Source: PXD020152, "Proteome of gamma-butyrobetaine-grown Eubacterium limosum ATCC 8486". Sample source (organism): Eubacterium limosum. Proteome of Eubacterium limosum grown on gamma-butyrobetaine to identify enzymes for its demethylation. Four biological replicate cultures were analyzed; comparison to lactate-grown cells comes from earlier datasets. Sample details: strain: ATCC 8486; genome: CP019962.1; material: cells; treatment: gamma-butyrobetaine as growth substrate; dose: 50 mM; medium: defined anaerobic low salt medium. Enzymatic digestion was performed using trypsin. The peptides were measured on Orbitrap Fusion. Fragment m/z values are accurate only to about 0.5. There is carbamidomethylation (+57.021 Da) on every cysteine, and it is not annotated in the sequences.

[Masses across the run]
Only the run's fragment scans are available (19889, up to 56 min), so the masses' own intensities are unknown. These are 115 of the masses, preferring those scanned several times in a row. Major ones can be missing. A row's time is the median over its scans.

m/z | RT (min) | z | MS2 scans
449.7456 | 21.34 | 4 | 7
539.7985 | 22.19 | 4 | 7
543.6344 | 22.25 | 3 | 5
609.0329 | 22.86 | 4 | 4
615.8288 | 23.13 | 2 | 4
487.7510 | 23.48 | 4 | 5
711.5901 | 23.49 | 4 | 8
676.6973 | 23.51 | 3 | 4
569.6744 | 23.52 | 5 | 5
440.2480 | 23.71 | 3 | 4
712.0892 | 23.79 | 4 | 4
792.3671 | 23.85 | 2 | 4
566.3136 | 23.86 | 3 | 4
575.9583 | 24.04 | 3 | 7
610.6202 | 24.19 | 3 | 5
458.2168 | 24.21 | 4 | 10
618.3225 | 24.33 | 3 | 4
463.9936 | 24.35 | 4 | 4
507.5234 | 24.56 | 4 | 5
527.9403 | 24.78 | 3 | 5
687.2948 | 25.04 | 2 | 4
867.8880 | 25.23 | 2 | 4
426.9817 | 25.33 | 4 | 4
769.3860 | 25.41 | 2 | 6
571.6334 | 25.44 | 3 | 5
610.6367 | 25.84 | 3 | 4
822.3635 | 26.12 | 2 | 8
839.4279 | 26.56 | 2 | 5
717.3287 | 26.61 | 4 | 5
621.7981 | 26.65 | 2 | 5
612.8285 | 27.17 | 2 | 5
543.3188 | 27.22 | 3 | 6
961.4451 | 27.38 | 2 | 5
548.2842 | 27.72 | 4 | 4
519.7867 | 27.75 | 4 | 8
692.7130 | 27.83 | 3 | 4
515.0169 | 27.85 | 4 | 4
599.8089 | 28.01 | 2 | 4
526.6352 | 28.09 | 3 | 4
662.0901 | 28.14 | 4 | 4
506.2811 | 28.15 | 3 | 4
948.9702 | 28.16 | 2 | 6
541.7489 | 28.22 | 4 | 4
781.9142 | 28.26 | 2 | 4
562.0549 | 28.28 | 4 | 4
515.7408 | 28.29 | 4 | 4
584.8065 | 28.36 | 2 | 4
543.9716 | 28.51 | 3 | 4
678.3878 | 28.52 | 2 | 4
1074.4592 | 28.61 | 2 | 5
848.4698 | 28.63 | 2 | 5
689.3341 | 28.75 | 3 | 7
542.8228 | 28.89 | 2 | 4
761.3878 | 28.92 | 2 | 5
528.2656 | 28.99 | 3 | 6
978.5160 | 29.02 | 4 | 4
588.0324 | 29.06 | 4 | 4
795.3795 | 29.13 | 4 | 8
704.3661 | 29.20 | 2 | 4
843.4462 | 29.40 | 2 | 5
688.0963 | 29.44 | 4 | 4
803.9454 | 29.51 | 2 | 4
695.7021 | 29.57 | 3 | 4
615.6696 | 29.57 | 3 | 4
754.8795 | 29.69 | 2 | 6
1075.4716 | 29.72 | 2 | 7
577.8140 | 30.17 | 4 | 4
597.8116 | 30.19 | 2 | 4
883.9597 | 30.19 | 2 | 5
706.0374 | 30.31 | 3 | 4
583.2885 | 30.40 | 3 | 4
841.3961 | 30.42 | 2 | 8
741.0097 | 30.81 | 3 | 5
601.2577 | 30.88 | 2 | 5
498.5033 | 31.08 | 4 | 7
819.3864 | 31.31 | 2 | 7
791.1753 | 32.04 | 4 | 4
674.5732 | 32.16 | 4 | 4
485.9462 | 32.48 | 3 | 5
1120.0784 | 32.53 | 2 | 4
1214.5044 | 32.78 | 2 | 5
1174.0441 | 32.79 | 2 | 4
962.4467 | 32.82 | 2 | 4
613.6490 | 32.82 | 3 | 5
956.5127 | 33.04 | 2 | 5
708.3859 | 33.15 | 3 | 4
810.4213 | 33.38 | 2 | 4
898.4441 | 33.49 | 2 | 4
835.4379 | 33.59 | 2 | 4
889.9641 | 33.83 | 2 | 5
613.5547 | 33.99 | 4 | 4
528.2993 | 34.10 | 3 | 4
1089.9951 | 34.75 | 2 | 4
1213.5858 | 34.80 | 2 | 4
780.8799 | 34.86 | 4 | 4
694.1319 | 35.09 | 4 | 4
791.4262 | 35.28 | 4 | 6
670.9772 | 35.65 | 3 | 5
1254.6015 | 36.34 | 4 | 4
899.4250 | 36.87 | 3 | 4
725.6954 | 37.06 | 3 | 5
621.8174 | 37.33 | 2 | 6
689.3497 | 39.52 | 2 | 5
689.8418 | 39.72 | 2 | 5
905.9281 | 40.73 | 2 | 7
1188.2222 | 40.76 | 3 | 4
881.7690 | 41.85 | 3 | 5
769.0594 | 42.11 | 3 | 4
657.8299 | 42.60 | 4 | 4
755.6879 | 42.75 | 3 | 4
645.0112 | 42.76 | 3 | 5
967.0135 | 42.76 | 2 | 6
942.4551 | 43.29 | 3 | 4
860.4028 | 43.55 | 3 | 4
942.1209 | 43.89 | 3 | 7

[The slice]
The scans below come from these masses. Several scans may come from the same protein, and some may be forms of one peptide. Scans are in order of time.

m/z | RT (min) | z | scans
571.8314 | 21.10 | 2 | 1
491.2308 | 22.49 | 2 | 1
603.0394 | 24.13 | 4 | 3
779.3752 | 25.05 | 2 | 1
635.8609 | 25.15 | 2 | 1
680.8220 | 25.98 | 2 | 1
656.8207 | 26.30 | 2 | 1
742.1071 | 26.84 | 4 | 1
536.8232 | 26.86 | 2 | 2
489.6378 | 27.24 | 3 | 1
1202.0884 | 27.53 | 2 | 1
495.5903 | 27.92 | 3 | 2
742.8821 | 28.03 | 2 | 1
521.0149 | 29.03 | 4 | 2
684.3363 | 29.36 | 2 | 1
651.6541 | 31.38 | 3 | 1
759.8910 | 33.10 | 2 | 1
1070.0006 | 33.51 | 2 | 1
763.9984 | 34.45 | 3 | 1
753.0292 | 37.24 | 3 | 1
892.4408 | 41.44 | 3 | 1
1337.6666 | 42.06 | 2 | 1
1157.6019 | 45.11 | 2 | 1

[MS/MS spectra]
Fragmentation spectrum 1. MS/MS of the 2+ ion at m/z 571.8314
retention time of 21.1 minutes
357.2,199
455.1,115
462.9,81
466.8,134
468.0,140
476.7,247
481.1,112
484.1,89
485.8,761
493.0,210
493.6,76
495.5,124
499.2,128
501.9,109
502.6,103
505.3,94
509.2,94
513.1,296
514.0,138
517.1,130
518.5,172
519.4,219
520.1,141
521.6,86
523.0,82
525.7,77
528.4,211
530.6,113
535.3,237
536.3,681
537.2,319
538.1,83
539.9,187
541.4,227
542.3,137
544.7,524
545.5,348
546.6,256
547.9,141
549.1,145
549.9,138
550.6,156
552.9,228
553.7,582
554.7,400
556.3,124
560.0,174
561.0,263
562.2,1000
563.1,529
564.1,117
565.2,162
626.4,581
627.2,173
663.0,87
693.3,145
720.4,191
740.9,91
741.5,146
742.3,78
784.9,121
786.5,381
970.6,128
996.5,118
Candidate: ATTQDIRPLK 99%
Peak annotations: y3 (357.2), y4 (513.1), y5 (626.4), y6 (741.5), y8 (970.6), y8++ (485.8), y9++ (536.3), b5 (517.1), b7 (786.5), b9 (996.5), b5-H2O (499.2), y4 isotope (514.0), y5 isotope (627.2), y6 isotope (742.3)

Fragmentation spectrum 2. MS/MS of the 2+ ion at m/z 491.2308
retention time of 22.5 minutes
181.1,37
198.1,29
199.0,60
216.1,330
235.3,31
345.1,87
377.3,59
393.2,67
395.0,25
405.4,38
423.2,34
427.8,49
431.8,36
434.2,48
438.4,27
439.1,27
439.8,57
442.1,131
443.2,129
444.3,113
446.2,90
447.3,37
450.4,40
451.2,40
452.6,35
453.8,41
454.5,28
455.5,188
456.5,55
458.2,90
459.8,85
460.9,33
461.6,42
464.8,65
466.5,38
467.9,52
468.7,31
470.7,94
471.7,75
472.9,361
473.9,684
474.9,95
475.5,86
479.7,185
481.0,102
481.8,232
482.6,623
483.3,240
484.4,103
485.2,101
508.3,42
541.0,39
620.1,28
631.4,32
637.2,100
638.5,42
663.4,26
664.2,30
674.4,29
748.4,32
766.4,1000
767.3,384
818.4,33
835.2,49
Candidate: SQEEDFVK 99%
Peak annotations: y3 (393.2), y4 (508.3), y5 (637.2), y6 (766.4), b2 (216.1), b3 (345.1), b7 (835.2), y6-H2O (748.4), b2-H2O (198.1), b2-NH3 (199.0), b7-NH3 (818.4), a4 (446.2), precursor-H2O++ (482.6), y6 isotope (767.3)

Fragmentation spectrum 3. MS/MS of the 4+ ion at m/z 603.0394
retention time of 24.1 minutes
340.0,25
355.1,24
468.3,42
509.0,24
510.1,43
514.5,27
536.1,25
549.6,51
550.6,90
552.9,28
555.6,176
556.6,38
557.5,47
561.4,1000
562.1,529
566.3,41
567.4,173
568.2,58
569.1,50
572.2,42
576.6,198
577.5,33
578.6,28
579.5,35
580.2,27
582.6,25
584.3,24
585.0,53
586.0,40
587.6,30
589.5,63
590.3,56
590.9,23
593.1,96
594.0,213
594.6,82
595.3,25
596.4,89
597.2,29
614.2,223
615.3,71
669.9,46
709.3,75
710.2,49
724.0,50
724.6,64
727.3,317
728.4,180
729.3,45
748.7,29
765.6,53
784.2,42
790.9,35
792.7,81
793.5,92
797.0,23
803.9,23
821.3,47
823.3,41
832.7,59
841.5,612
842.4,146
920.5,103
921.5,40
Candidate: HTYPDLPEYQHAEGNSTAHLK with an M+1 precursor 99%
Peak annotations: y4 (468.3), y14++ (792.7), y15++ (841.5), y15+++ (561.4), b6 (727.3), b16++ (920.5), b5-H2O (596.4), b5-H2O isotope (597.2)

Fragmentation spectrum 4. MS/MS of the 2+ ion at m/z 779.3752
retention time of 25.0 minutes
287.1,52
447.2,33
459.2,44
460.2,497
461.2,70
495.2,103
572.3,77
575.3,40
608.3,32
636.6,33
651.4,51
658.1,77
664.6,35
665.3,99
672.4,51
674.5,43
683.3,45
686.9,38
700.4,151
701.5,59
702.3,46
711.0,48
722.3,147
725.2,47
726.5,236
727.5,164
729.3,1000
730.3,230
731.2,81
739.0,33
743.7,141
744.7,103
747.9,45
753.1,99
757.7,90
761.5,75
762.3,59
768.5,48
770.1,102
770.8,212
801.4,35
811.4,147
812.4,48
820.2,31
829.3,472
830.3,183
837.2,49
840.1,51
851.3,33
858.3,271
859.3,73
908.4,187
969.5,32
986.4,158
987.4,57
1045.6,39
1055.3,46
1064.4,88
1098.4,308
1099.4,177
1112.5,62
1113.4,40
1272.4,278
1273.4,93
Candidate: LTDELQEPGDPSTR 99%
Peak annotations: y4 (460.2), y5 (575.3), y7 (729.3), y8 (858.3), y9 (986.4), b4 (459.2), b5 (572.3), b6 (700.4), b7 (829.3), b10 (1098.4), y9-NH3 (969.5), b6-NH3 (683.3), b7-H2O (811.4), b8-H2O (908.4), a7 (801.4), precursor-H2O++ (770.1), y4 isotope (461.2), b6 isotope (701.5), y7 isotope (730.3), b7 isotope (830.3), y8 isotope (859.3), y9 isotope (987.4)

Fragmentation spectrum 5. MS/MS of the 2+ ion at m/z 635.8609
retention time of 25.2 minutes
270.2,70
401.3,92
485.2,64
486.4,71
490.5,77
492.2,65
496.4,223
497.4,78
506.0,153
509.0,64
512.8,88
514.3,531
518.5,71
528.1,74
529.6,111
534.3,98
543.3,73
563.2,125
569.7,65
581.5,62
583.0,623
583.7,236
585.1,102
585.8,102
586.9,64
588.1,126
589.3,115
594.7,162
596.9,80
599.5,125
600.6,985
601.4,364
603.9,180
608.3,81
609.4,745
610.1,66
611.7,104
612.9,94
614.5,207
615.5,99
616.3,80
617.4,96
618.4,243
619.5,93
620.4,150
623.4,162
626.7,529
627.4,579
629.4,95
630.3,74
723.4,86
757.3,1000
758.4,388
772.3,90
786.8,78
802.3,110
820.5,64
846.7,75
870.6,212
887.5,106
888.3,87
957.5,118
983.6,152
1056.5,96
Candidate: TSVIIPAAGQGTR 99%
Peak annotations: y5 (518.5), y8 (757.3), y9 (870.6), y10 (983.6), y10++ (492.2), b4 (401.3), b5 (514.3), b3-H2O (270.2), b5-H2O (496.4), a5 (486.4), precursor-H2O++ (626.7), b5-H2O isotope (497.4), y8 isotope (758.4)

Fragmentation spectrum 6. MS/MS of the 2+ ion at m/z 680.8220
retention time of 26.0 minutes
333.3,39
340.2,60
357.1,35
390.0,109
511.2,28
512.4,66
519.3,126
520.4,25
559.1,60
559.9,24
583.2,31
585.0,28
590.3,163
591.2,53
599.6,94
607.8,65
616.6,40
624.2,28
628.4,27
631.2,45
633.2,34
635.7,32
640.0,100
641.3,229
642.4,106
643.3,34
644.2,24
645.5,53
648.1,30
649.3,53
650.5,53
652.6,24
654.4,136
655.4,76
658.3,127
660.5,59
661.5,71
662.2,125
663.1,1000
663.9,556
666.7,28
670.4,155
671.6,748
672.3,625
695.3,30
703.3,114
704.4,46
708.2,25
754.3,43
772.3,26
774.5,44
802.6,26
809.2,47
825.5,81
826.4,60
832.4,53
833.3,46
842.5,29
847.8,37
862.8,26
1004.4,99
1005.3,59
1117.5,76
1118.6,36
Candidate: QDIGDELAEGSAR 99%
Peak annotations: y4 (390.0), y5 (519.3), y6 (590.3), y7 (703.3), y8 (832.4), y10 (1004.4), y11 (1117.5), b3 (357.1), b6 (658.3), b3-NH3 (340.2), b5-H2O (511.2), b6-NH3 (641.3), b7-NH3 (754.3), precursor-H2O++ (671.6), y5 isotope (520.4), y6 isotope (591.2), b6-NH3 isotope (642.4), y7 isotope (704.4), y10 isotope (1005.3), y11 isotope (1118.6)

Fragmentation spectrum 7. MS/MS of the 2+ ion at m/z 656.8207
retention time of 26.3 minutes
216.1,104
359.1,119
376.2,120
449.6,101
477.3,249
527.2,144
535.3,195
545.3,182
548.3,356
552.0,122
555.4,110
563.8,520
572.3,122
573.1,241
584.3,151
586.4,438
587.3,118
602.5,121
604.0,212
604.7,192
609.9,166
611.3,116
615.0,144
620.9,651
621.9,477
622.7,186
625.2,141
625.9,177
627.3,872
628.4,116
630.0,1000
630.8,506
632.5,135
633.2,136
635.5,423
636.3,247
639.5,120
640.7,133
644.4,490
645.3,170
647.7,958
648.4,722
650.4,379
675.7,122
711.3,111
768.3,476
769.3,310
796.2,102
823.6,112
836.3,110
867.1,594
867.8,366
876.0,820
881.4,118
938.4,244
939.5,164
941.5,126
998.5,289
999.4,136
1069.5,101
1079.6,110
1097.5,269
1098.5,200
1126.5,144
Candidate: SVGMGLGYATSNR 99%
Peak annotations: y3 (376.2), y4 (477.3), y5 (548.3), y6 (711.3), y7 (768.3), y8 (881.4), y9 (938.4), y10 (1069.5), y10++ (535.3), y11 (1126.5), y11++ (563.8), b6 (545.3), b9 (836.3), y3-NH3 (359.1), b6-H2O (527.2), b7-H2O (584.3), a3 (216.1), precursor-H2O++ (647.7), y9 isotope (939.5)

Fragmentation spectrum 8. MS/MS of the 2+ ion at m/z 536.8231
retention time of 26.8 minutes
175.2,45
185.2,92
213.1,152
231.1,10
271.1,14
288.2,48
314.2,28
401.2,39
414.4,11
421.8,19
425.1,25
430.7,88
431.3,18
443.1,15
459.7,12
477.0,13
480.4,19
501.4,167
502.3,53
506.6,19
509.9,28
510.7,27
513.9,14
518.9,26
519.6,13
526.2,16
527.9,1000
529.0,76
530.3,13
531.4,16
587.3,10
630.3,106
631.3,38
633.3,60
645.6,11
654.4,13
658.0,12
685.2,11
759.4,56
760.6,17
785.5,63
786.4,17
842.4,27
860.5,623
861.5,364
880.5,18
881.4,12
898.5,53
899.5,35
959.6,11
Candidate: IVTETQLLR 99%
Peak annotations: y1 (175.2), y2 (288.2), y3 (401.2), y5 (630.3), y6 (759.4), y7 (860.5), y7++ (430.7), b2 (213.1), b3 (314.2), b7 (785.5), b8 (898.5), y7-H2O (842.4), b4-H2O (425.1), a2 (185.2), precursor-H2O++ (527.9), y5 isotope (631.3), y6 isotope (760.6), b7 isotope (786.4), y7 isotope (861.5), b8 isotope (899.5)

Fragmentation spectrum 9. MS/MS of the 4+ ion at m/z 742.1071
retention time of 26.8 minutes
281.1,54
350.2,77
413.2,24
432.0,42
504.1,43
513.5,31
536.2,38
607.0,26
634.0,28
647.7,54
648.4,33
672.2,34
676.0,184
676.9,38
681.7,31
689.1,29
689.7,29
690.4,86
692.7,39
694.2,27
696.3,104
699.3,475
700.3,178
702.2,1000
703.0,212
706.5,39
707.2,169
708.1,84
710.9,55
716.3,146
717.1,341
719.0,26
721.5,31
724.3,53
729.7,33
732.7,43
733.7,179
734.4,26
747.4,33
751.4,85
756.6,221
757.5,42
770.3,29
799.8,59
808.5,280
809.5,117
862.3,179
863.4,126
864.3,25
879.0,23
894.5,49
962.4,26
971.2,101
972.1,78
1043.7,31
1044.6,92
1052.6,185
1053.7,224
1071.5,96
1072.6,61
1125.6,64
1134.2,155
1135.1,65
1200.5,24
Candidate: EYDRDISQGKPINVPNNYYPGDDPAK 90%
Peak annotations: y7 (699.3), y8 (862.3), y12++ (676.0), b14++ (808.5), b18++ (1052.6), b19++ (1134.2), b19+++ (756.6), y4-NH3 (413.2), y13-H2O++ (716.3), b18+++ or b12++ (702.2), b17++ or y18-H2O++ (971.2), y7 isotope (700.3), y8 isotope (863.4)

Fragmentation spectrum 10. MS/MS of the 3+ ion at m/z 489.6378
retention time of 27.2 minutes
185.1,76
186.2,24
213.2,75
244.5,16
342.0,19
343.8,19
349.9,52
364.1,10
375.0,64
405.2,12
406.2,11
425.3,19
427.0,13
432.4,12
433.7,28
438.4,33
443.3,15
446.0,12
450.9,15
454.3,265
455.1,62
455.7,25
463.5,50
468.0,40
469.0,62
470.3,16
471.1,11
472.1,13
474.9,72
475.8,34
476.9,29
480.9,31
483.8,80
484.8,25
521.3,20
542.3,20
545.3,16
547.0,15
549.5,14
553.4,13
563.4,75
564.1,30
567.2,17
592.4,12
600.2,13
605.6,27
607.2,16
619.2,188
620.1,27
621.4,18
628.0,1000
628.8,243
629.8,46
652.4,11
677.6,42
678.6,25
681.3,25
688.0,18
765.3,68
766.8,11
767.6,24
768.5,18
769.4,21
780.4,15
Candidate: LVETKPTPILSIR 99%
Peak annotations: y6++ (349.9), y10++ (563.4), y11++ (628.0), y12++ (677.6), b2 (213.2), b7 (769.4), a2 (185.1), y11-H2O++ or y11-NH3++ (619.2)

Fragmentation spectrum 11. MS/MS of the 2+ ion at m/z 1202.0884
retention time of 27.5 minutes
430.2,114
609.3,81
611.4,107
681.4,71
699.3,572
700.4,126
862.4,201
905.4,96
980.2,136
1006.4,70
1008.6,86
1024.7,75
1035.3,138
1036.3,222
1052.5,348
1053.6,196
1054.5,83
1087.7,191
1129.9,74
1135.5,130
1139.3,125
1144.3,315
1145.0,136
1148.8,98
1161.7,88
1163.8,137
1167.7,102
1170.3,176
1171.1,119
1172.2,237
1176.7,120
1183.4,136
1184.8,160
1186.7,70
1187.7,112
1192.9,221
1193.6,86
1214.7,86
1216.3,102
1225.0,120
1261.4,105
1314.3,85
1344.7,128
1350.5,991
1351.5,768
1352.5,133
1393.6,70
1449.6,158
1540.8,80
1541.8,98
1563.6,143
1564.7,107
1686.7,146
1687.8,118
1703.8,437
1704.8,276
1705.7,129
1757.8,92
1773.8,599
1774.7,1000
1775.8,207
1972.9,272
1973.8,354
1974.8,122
Candidate: DISQGKPINVPNNYYPGDDPAK with an M+1 precursor 98%
Peak annotations: y4 (430.2), y7 (699.3), y8 (862.4), y10 (1139.3), y12 (1350.5), y13 (1449.6), y14 (1563.6), y16 (1773.8), y18++ (980.2), y20++ (1087.7), y21++ (1144.3), b10 (1052.5), b14 (1540.8), b15 (1703.8), b18 (1972.9), y7-H2O (681.4), b15-NH3 (1686.7), a10 (1024.7), y7 isotope (700.4), b10 isotope (1053.6), y12 isotope (1351.5), y14 isotope (1564.7), b15-NH3 isotope (1687.8), b15 isotope (1704.8), b18 isotope (1973.8)

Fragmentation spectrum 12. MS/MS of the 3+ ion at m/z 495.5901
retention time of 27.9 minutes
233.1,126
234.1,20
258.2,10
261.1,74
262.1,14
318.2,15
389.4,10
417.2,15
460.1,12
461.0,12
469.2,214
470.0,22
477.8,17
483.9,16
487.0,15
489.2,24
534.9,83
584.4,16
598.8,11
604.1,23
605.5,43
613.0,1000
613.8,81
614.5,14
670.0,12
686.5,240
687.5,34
Candidate: LFGVFEHHLEEK 99%
Peak annotations: y8++ (534.9), y10++ (613.0), y11++ (686.5), b2 (261.1), b10++ (605.5), a2 (233.1)

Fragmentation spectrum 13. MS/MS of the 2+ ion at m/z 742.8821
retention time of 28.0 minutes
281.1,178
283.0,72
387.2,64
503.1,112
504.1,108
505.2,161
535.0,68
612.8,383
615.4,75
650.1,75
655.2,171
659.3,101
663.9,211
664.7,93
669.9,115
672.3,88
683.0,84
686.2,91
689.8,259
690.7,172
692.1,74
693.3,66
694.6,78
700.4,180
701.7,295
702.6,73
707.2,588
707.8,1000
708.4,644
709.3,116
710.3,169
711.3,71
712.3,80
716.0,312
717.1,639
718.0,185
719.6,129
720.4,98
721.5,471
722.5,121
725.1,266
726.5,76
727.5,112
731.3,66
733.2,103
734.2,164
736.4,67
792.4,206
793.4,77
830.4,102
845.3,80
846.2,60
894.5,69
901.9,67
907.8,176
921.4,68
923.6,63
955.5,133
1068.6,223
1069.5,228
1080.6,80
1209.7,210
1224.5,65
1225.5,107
Candidate: LFGVFEHHLEEK 90%
Peak annotations: y5 (655.2), y6 (792.4), y7 (921.4), y8 (1068.6), y8++ (535.0), y10 (1224.5), y10++ (612.8), b7 (830.4), b9 (1080.6), b10 (1209.7), b11++ (669.9), y3-H2O (387.2), precursor-H2O++ (734.2), y6 isotope (793.4)

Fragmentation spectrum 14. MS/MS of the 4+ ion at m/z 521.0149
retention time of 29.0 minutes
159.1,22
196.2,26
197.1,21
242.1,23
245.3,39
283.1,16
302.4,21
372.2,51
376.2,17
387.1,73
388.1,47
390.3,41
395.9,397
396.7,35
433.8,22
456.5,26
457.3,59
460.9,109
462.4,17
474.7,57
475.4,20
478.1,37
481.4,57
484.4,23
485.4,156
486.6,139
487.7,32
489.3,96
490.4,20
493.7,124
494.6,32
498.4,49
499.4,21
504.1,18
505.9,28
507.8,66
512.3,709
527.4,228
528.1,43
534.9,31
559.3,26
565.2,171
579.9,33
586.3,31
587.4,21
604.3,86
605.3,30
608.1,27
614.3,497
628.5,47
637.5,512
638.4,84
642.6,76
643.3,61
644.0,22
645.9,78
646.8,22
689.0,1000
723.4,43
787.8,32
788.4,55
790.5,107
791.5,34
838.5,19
Candidate: QIFITGHSEYDWDTLKK 99%
Peak annotations: y4 (489.3), y5 (604.3), y6 (790.5), y6++ (395.9), y8++ (534.9), y12+++ (493.7), y13+++ (527.4), y14+++ (565.2), y15+++ (614.3), b2 (242.1), b3-NH3 (372.2), b4-NH3 (485.4), b11-H2O++ (637.5), imm. W (159.1), y4 isotope (490.4), y5 isotope (605.3), y6 isotope (791.5)

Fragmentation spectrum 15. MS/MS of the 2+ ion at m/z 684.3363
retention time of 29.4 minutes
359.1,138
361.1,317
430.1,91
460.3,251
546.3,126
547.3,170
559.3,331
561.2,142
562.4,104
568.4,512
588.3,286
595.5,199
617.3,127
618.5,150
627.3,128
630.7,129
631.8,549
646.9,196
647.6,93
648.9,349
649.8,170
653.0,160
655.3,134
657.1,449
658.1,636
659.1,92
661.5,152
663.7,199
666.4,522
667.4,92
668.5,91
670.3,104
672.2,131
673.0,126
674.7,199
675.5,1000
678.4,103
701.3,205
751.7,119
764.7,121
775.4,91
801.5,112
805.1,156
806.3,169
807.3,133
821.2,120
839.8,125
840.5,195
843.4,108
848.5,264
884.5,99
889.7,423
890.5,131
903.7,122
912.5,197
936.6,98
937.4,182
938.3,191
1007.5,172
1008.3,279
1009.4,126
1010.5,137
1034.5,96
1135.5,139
Candidate: MTTGEFLQVGER 99%
Peak annotations: y3 (361.1), y4 (460.3), y5 (588.3), y6 (701.3), y7 (848.5), y9 (1034.5), y10 (1135.5), y10++ (568.4), b9 (1007.5), precursor-H2O++ (675.5)

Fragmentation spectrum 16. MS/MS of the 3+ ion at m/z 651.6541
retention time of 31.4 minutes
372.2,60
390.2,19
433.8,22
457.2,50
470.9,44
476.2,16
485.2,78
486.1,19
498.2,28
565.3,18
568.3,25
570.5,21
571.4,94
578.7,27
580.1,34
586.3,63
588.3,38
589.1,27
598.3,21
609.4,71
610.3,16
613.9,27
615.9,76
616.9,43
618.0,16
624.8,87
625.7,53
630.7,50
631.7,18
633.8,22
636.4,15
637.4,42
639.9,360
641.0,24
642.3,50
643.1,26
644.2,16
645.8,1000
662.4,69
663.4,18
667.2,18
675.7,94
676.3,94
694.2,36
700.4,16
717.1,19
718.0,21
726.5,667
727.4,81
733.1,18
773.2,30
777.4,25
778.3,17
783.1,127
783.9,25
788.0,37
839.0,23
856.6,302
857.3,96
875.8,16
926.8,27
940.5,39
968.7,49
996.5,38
Candidate: QIFITGHSEYDWDTLK 99%
Peak annotations: y5 (662.4), y6 (777.4), y7 (940.5), y9++ (578.7), y11++ (675.7), y12++ (726.5), y13++ (783.1), y14++ (856.6), y14+++ (571.4), b3-NH3 (372.2), precursor-H2O+++ (645.8), y5 isotope (663.4)

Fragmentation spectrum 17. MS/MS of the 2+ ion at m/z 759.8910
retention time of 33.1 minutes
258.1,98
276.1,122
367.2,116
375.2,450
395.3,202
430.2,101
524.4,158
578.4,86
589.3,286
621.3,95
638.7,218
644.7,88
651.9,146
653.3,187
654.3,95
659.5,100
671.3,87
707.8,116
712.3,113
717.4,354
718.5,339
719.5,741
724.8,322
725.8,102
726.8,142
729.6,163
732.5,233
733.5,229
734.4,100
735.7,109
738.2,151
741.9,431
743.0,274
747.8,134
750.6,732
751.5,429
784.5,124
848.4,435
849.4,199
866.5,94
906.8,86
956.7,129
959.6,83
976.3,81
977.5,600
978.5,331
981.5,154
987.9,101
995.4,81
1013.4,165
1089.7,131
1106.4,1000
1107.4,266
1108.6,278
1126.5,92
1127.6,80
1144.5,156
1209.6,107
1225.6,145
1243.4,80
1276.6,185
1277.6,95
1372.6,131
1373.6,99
Candidate: ELGLEEMQTIVEK 99%
Peak annotations: y2 (276.1), y3 (375.2), y5 (589.3), y6 (717.4), y7 (848.4), y8 (977.5), y9 (1106.4), y11 (1276.6), b6 (671.3), b10 (1144.5), b11 (1243.4), b12 (1372.6), b4-H2O (395.3), b6-H2O (653.3), b9-H2O (1013.4), b10-H2O (1126.5), b11-H2O (1225.6), precursor-H2O++ (750.6), b6-H2O isotope (654.3), y7 isotope (849.4), y8 isotope (978.5), y9 isotope (1107.4), y11 isotope (1277.6), b12 isotope (1373.6)

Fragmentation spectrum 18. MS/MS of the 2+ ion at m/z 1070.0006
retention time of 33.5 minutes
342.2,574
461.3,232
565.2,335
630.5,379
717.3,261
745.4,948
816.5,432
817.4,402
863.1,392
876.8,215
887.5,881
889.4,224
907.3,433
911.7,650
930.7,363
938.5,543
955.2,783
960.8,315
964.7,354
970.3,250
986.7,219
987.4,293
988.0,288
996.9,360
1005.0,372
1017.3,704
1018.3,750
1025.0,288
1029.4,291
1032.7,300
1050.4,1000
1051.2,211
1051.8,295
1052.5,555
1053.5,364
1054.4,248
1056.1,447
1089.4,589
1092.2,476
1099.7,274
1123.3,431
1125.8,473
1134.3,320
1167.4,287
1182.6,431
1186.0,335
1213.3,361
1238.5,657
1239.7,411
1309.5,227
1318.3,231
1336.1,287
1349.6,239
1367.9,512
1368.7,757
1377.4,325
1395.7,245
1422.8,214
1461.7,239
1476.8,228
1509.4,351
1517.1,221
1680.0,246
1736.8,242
Candidate: none found

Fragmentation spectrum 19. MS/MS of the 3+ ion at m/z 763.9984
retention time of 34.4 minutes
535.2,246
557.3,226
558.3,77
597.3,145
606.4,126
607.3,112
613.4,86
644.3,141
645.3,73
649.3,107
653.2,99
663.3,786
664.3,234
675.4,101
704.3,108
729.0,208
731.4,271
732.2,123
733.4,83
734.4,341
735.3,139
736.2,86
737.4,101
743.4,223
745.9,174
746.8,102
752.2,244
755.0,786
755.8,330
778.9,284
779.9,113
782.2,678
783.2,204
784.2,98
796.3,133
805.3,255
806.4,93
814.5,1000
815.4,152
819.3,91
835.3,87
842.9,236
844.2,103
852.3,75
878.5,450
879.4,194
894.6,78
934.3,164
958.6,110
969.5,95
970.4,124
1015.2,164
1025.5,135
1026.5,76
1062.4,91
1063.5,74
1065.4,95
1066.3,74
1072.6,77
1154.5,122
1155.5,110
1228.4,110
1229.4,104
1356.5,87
Candidate: FFDDQEPWYQEAAGACLDK 99%
Peak annotations: y4 (535.2), y6 (663.3), y7 (734.4), y8 (805.3), y9 (934.3), y10 (1062.4), y11++ (613.4), y13++ (755.0), y14++ (819.3), b5 (653.2), b6 (782.2), b8 (1065.4), b9 (1228.4), b10 (1356.5), b11++ (743.4), b12++ (778.9), b13++ (814.5), b14++ (842.9), b15++ (878.5), b16++ (958.6), b17++ (1015.2), y6 isotope (664.3), y7 isotope (735.3), b6 isotope (783.2), y8 isotope (806.4), y10 isotope (1063.5), b8 isotope (1066.3), b9 isotope (1229.4)

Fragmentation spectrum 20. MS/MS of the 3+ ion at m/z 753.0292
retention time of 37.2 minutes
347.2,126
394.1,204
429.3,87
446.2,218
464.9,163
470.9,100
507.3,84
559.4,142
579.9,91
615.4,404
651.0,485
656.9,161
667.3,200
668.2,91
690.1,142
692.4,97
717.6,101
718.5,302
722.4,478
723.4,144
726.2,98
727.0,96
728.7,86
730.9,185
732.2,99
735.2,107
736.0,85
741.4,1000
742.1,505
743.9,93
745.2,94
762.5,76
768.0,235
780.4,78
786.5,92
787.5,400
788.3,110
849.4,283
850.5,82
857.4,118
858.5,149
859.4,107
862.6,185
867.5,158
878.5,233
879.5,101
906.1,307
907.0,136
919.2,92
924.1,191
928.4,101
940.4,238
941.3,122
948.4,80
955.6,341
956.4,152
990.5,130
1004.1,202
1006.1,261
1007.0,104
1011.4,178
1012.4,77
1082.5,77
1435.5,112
Candidate: VPELSMMAMSDDAGVYIVTAR with an M+1 precursor 99%
Peak annotations: y3 (347.2), y4 (446.2), y5 (559.4), y6 (722.4), y8 (878.5), y14++ (735.2), b9 (990.5), b13++ (690.1), b14 (1435.5), b14++ (718.5), b15++ (768.0), b16++ (849.4), b17++ (906.1), b18++ (955.6), b19++ (1006.1), y4-NH3 (429.3), y6 isotope (723.4), y8 isotope (879.5)

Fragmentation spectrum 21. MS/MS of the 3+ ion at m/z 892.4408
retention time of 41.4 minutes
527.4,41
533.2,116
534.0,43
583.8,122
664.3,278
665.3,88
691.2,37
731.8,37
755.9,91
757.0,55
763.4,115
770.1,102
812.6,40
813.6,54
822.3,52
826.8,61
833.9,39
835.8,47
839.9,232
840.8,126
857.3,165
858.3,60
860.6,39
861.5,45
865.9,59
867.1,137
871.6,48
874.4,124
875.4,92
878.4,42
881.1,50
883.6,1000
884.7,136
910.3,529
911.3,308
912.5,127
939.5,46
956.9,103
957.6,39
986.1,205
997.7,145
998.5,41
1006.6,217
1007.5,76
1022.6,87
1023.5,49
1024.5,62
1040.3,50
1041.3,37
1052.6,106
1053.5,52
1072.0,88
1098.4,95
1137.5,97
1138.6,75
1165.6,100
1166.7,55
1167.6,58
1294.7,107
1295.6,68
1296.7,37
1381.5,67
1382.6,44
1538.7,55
Candidate: IPGDLPAFQILEN[Deamidated]ENIFVMDQDR 70%; alternatively IPGDLPAFQILENEN[Deamidated]IFVMDQDR 5%
Positional isomers that this scan does not fully resolve.
Peak annotations, assuming the first: y4 (533.2), y5 (664.3), y6 (763.4), y7 (910.3), y9 (1137.5), y11 (1381.5), y11++ (691.2), y12++ (755.9), y13++ (812.6), b9 (939.5), b10 (1052.6), b11 (1165.6), b11++ (583.8), b12 (1294.7), b14 (1538.7), b14++ (770.1), b15++ (826.8), b16++ (883.6), b17++ (956.9), b19++ (1072.0), b16-H2O++ (874.4), a10 (1024.5), b18-H2O++ or y16-H2O++ (997.7), y16++ or b18++ (1006.6), y4 isotope (534.0), y5 isotope (665.3), y7 isotope (911.3), b10 isotope (1053.5), y9 isotope (1138.6), b11 isotope (1166.7), b12 isotope (1295.6), y11 isotope (1382.6)

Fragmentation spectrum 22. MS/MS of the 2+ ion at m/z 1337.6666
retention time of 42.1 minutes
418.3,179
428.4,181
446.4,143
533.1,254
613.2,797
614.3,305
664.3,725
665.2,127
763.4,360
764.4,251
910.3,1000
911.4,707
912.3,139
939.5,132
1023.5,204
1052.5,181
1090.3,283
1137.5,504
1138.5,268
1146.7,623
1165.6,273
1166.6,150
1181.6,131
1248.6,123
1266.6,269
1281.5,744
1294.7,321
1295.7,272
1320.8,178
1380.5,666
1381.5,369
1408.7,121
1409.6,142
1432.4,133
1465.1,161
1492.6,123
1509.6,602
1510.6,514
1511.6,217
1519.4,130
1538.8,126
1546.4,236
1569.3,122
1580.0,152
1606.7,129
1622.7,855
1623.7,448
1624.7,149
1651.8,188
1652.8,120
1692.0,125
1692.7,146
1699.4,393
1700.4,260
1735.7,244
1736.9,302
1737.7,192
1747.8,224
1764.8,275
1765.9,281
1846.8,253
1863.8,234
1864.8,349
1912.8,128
Candidate: IPGDLPAFQILENENIFVMDQDR 99%
Peak annotations: y3 (418.3), y4 (533.1), y5 (664.3), y6 (763.4), y7 (910.3), y8 (1023.5), y9 (1137.5), y10 (1266.6), y11 (1380.5), y12 (1509.6), y13 (1622.7), y14 (1735.7), y15 (1863.8), y18++ (1090.3), y19++ (1146.7), y22++ (1281.5), b9 (939.5), b10 (1052.5), b11 (1165.6), b12 (1294.7), b13 (1408.7), b15 (1651.8), b16 (1764.8), y10-H2O (1248.6), y12-NH3 (1492.6), y15-NH3 (1846.8), b16-NH3 (1747.8), y5 isotope (665.2), y7 isotope (911.4), y9 isotope (1138.5), b11 isotope (1166.6), b12 isotope (1295.7), y11 isotope (1381.5), y12 isotope (1510.6), y13 isotope (1623.7), b15 isotope (1652.8), b16 isotope (1765.9)

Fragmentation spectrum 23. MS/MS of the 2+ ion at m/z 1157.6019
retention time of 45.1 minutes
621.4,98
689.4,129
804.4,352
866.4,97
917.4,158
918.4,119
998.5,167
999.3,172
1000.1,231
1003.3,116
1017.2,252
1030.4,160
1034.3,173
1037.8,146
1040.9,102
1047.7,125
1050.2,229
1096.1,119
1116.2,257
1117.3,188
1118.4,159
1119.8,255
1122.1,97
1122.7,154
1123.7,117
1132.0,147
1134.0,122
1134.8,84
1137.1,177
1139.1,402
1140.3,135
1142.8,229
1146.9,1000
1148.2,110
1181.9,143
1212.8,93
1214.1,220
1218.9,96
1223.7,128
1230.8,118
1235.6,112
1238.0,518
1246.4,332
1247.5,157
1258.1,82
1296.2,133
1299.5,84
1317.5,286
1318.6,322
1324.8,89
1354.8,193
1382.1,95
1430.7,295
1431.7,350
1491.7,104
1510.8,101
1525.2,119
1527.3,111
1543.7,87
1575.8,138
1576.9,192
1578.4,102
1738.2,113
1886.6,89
Candidate: ITTPEDLIIAESLIDLFSGEH with an M+1 precursor 99%
Peak annotations: y6 (689.4), y7 (804.4), y8 (917.4), y9 (1030.4), y11 (1246.4), y12 (1317.5), y13 (1430.7), y14 (1543.7), y19++ (1050.2), y12-H2O (1299.5), b14-H2O (1491.7), y8 isotope (918.4), y11 isotope (1247.5)

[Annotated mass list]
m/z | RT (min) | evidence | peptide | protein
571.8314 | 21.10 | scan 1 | ATTQDIRPLK | metAA
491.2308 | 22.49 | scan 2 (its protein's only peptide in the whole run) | SQEEDFVK | PBP superfamily domain protein (A0A6N3CW30) (rests on one peptide)
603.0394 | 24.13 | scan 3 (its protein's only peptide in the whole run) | HTYPDLPEYQHAEGNSTAHLK with an M+1 precursor | Secondary thiamine-phosphate synthase enzyme (A0AAC9W4P1) (rests on one peptide)
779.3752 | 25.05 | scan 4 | LTDELQEPGDPSTR | Aldehyde:ferredoxin oxidoreductase (A0AAC9W1N6)
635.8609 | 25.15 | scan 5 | TSVIIPAAGQGTR | ispD
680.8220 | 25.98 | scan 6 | QDIGDELAEGSAR | Aldehyde:ferredoxin oxidoreductase (A0AAC9W1N6)
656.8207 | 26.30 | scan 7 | SVGMGLGYATSNR | Aldehyde:ferredoxin oxidoreductase (A0AAC9W1N6)
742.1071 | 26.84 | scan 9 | EYDRDISQGKPINVPNNYYPGDDPAK | metAA
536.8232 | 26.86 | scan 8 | IVTETQLLR | metAA
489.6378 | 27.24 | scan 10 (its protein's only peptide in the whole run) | LVETKPTPILSIR | MerR family transcriptional regulator (A0AAC9QXL6) (rests on one peptide)
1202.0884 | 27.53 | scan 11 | DISQGKPINVPNNYYPGDDPAK with an M+1 precursor | metAA
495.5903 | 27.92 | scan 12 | LFGVFEHHLEEK | metAA
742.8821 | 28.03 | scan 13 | LFGVFEHHLEEK | metAA
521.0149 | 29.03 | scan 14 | QIFITGHSEYDWDTLKK | metAA
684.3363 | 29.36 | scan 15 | MTTGEFLQVGER | Aldehyde:ferredoxin oxidoreductase (A0AAC9W1N6)
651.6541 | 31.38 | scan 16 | QIFITGHSEYDWDTLK | metAA
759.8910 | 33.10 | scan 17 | ELGLEEMQTIVEK | Peptidase U32 (A0AAC9W2W2)
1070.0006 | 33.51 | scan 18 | unassigned | -
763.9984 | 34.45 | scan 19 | FFDDQEPWYQEAAGACLDK | Histidinol-phosphatase (A0AAC9W495)
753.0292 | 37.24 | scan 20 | VPELSMMAMSDDAGVYIVTAR with an M+1 precursor | metAA
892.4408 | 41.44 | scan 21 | IPGDLPAFQILEN[Deamidated]ENIFVMDQDR (uncertain) | metAA, if the peptide is right
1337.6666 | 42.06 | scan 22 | IPGDLPAFQILENENIFVMDQDR | metAA
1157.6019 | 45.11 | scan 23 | ITTPEDLIIAESLIDLFSGEH with an M+1 precursor | ispD

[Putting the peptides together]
- Scans 1, 8, 9, 11, 12, 13, 14, 16, 20 and 22: 9 peptides of Homoserine O-acetyltransferase (metAA, A0AAC9QS66). These scans cover residues 5-37, 48-56, 164-175, 205-225 and 229-271 of its 308 residues. Scan 21 may belong here too.
- Scans 4, 6, 7 and 15: 4 peptides of Aldehyde:ferredoxin oxidoreductase (B2M23_04655, A0AAC9W1N6). These scans cover residues 377-389, 416-428, 546-557 and 582-595 of its 630 residues.
- Scans 5 and 23: 2 peptides of 2-C-methyl-D-erythritol 4-phosphate cytidylyltransferase (ispD, A0A6N3CEH7). These scans cover residues 17-29 and 225-245 of its 245 residues.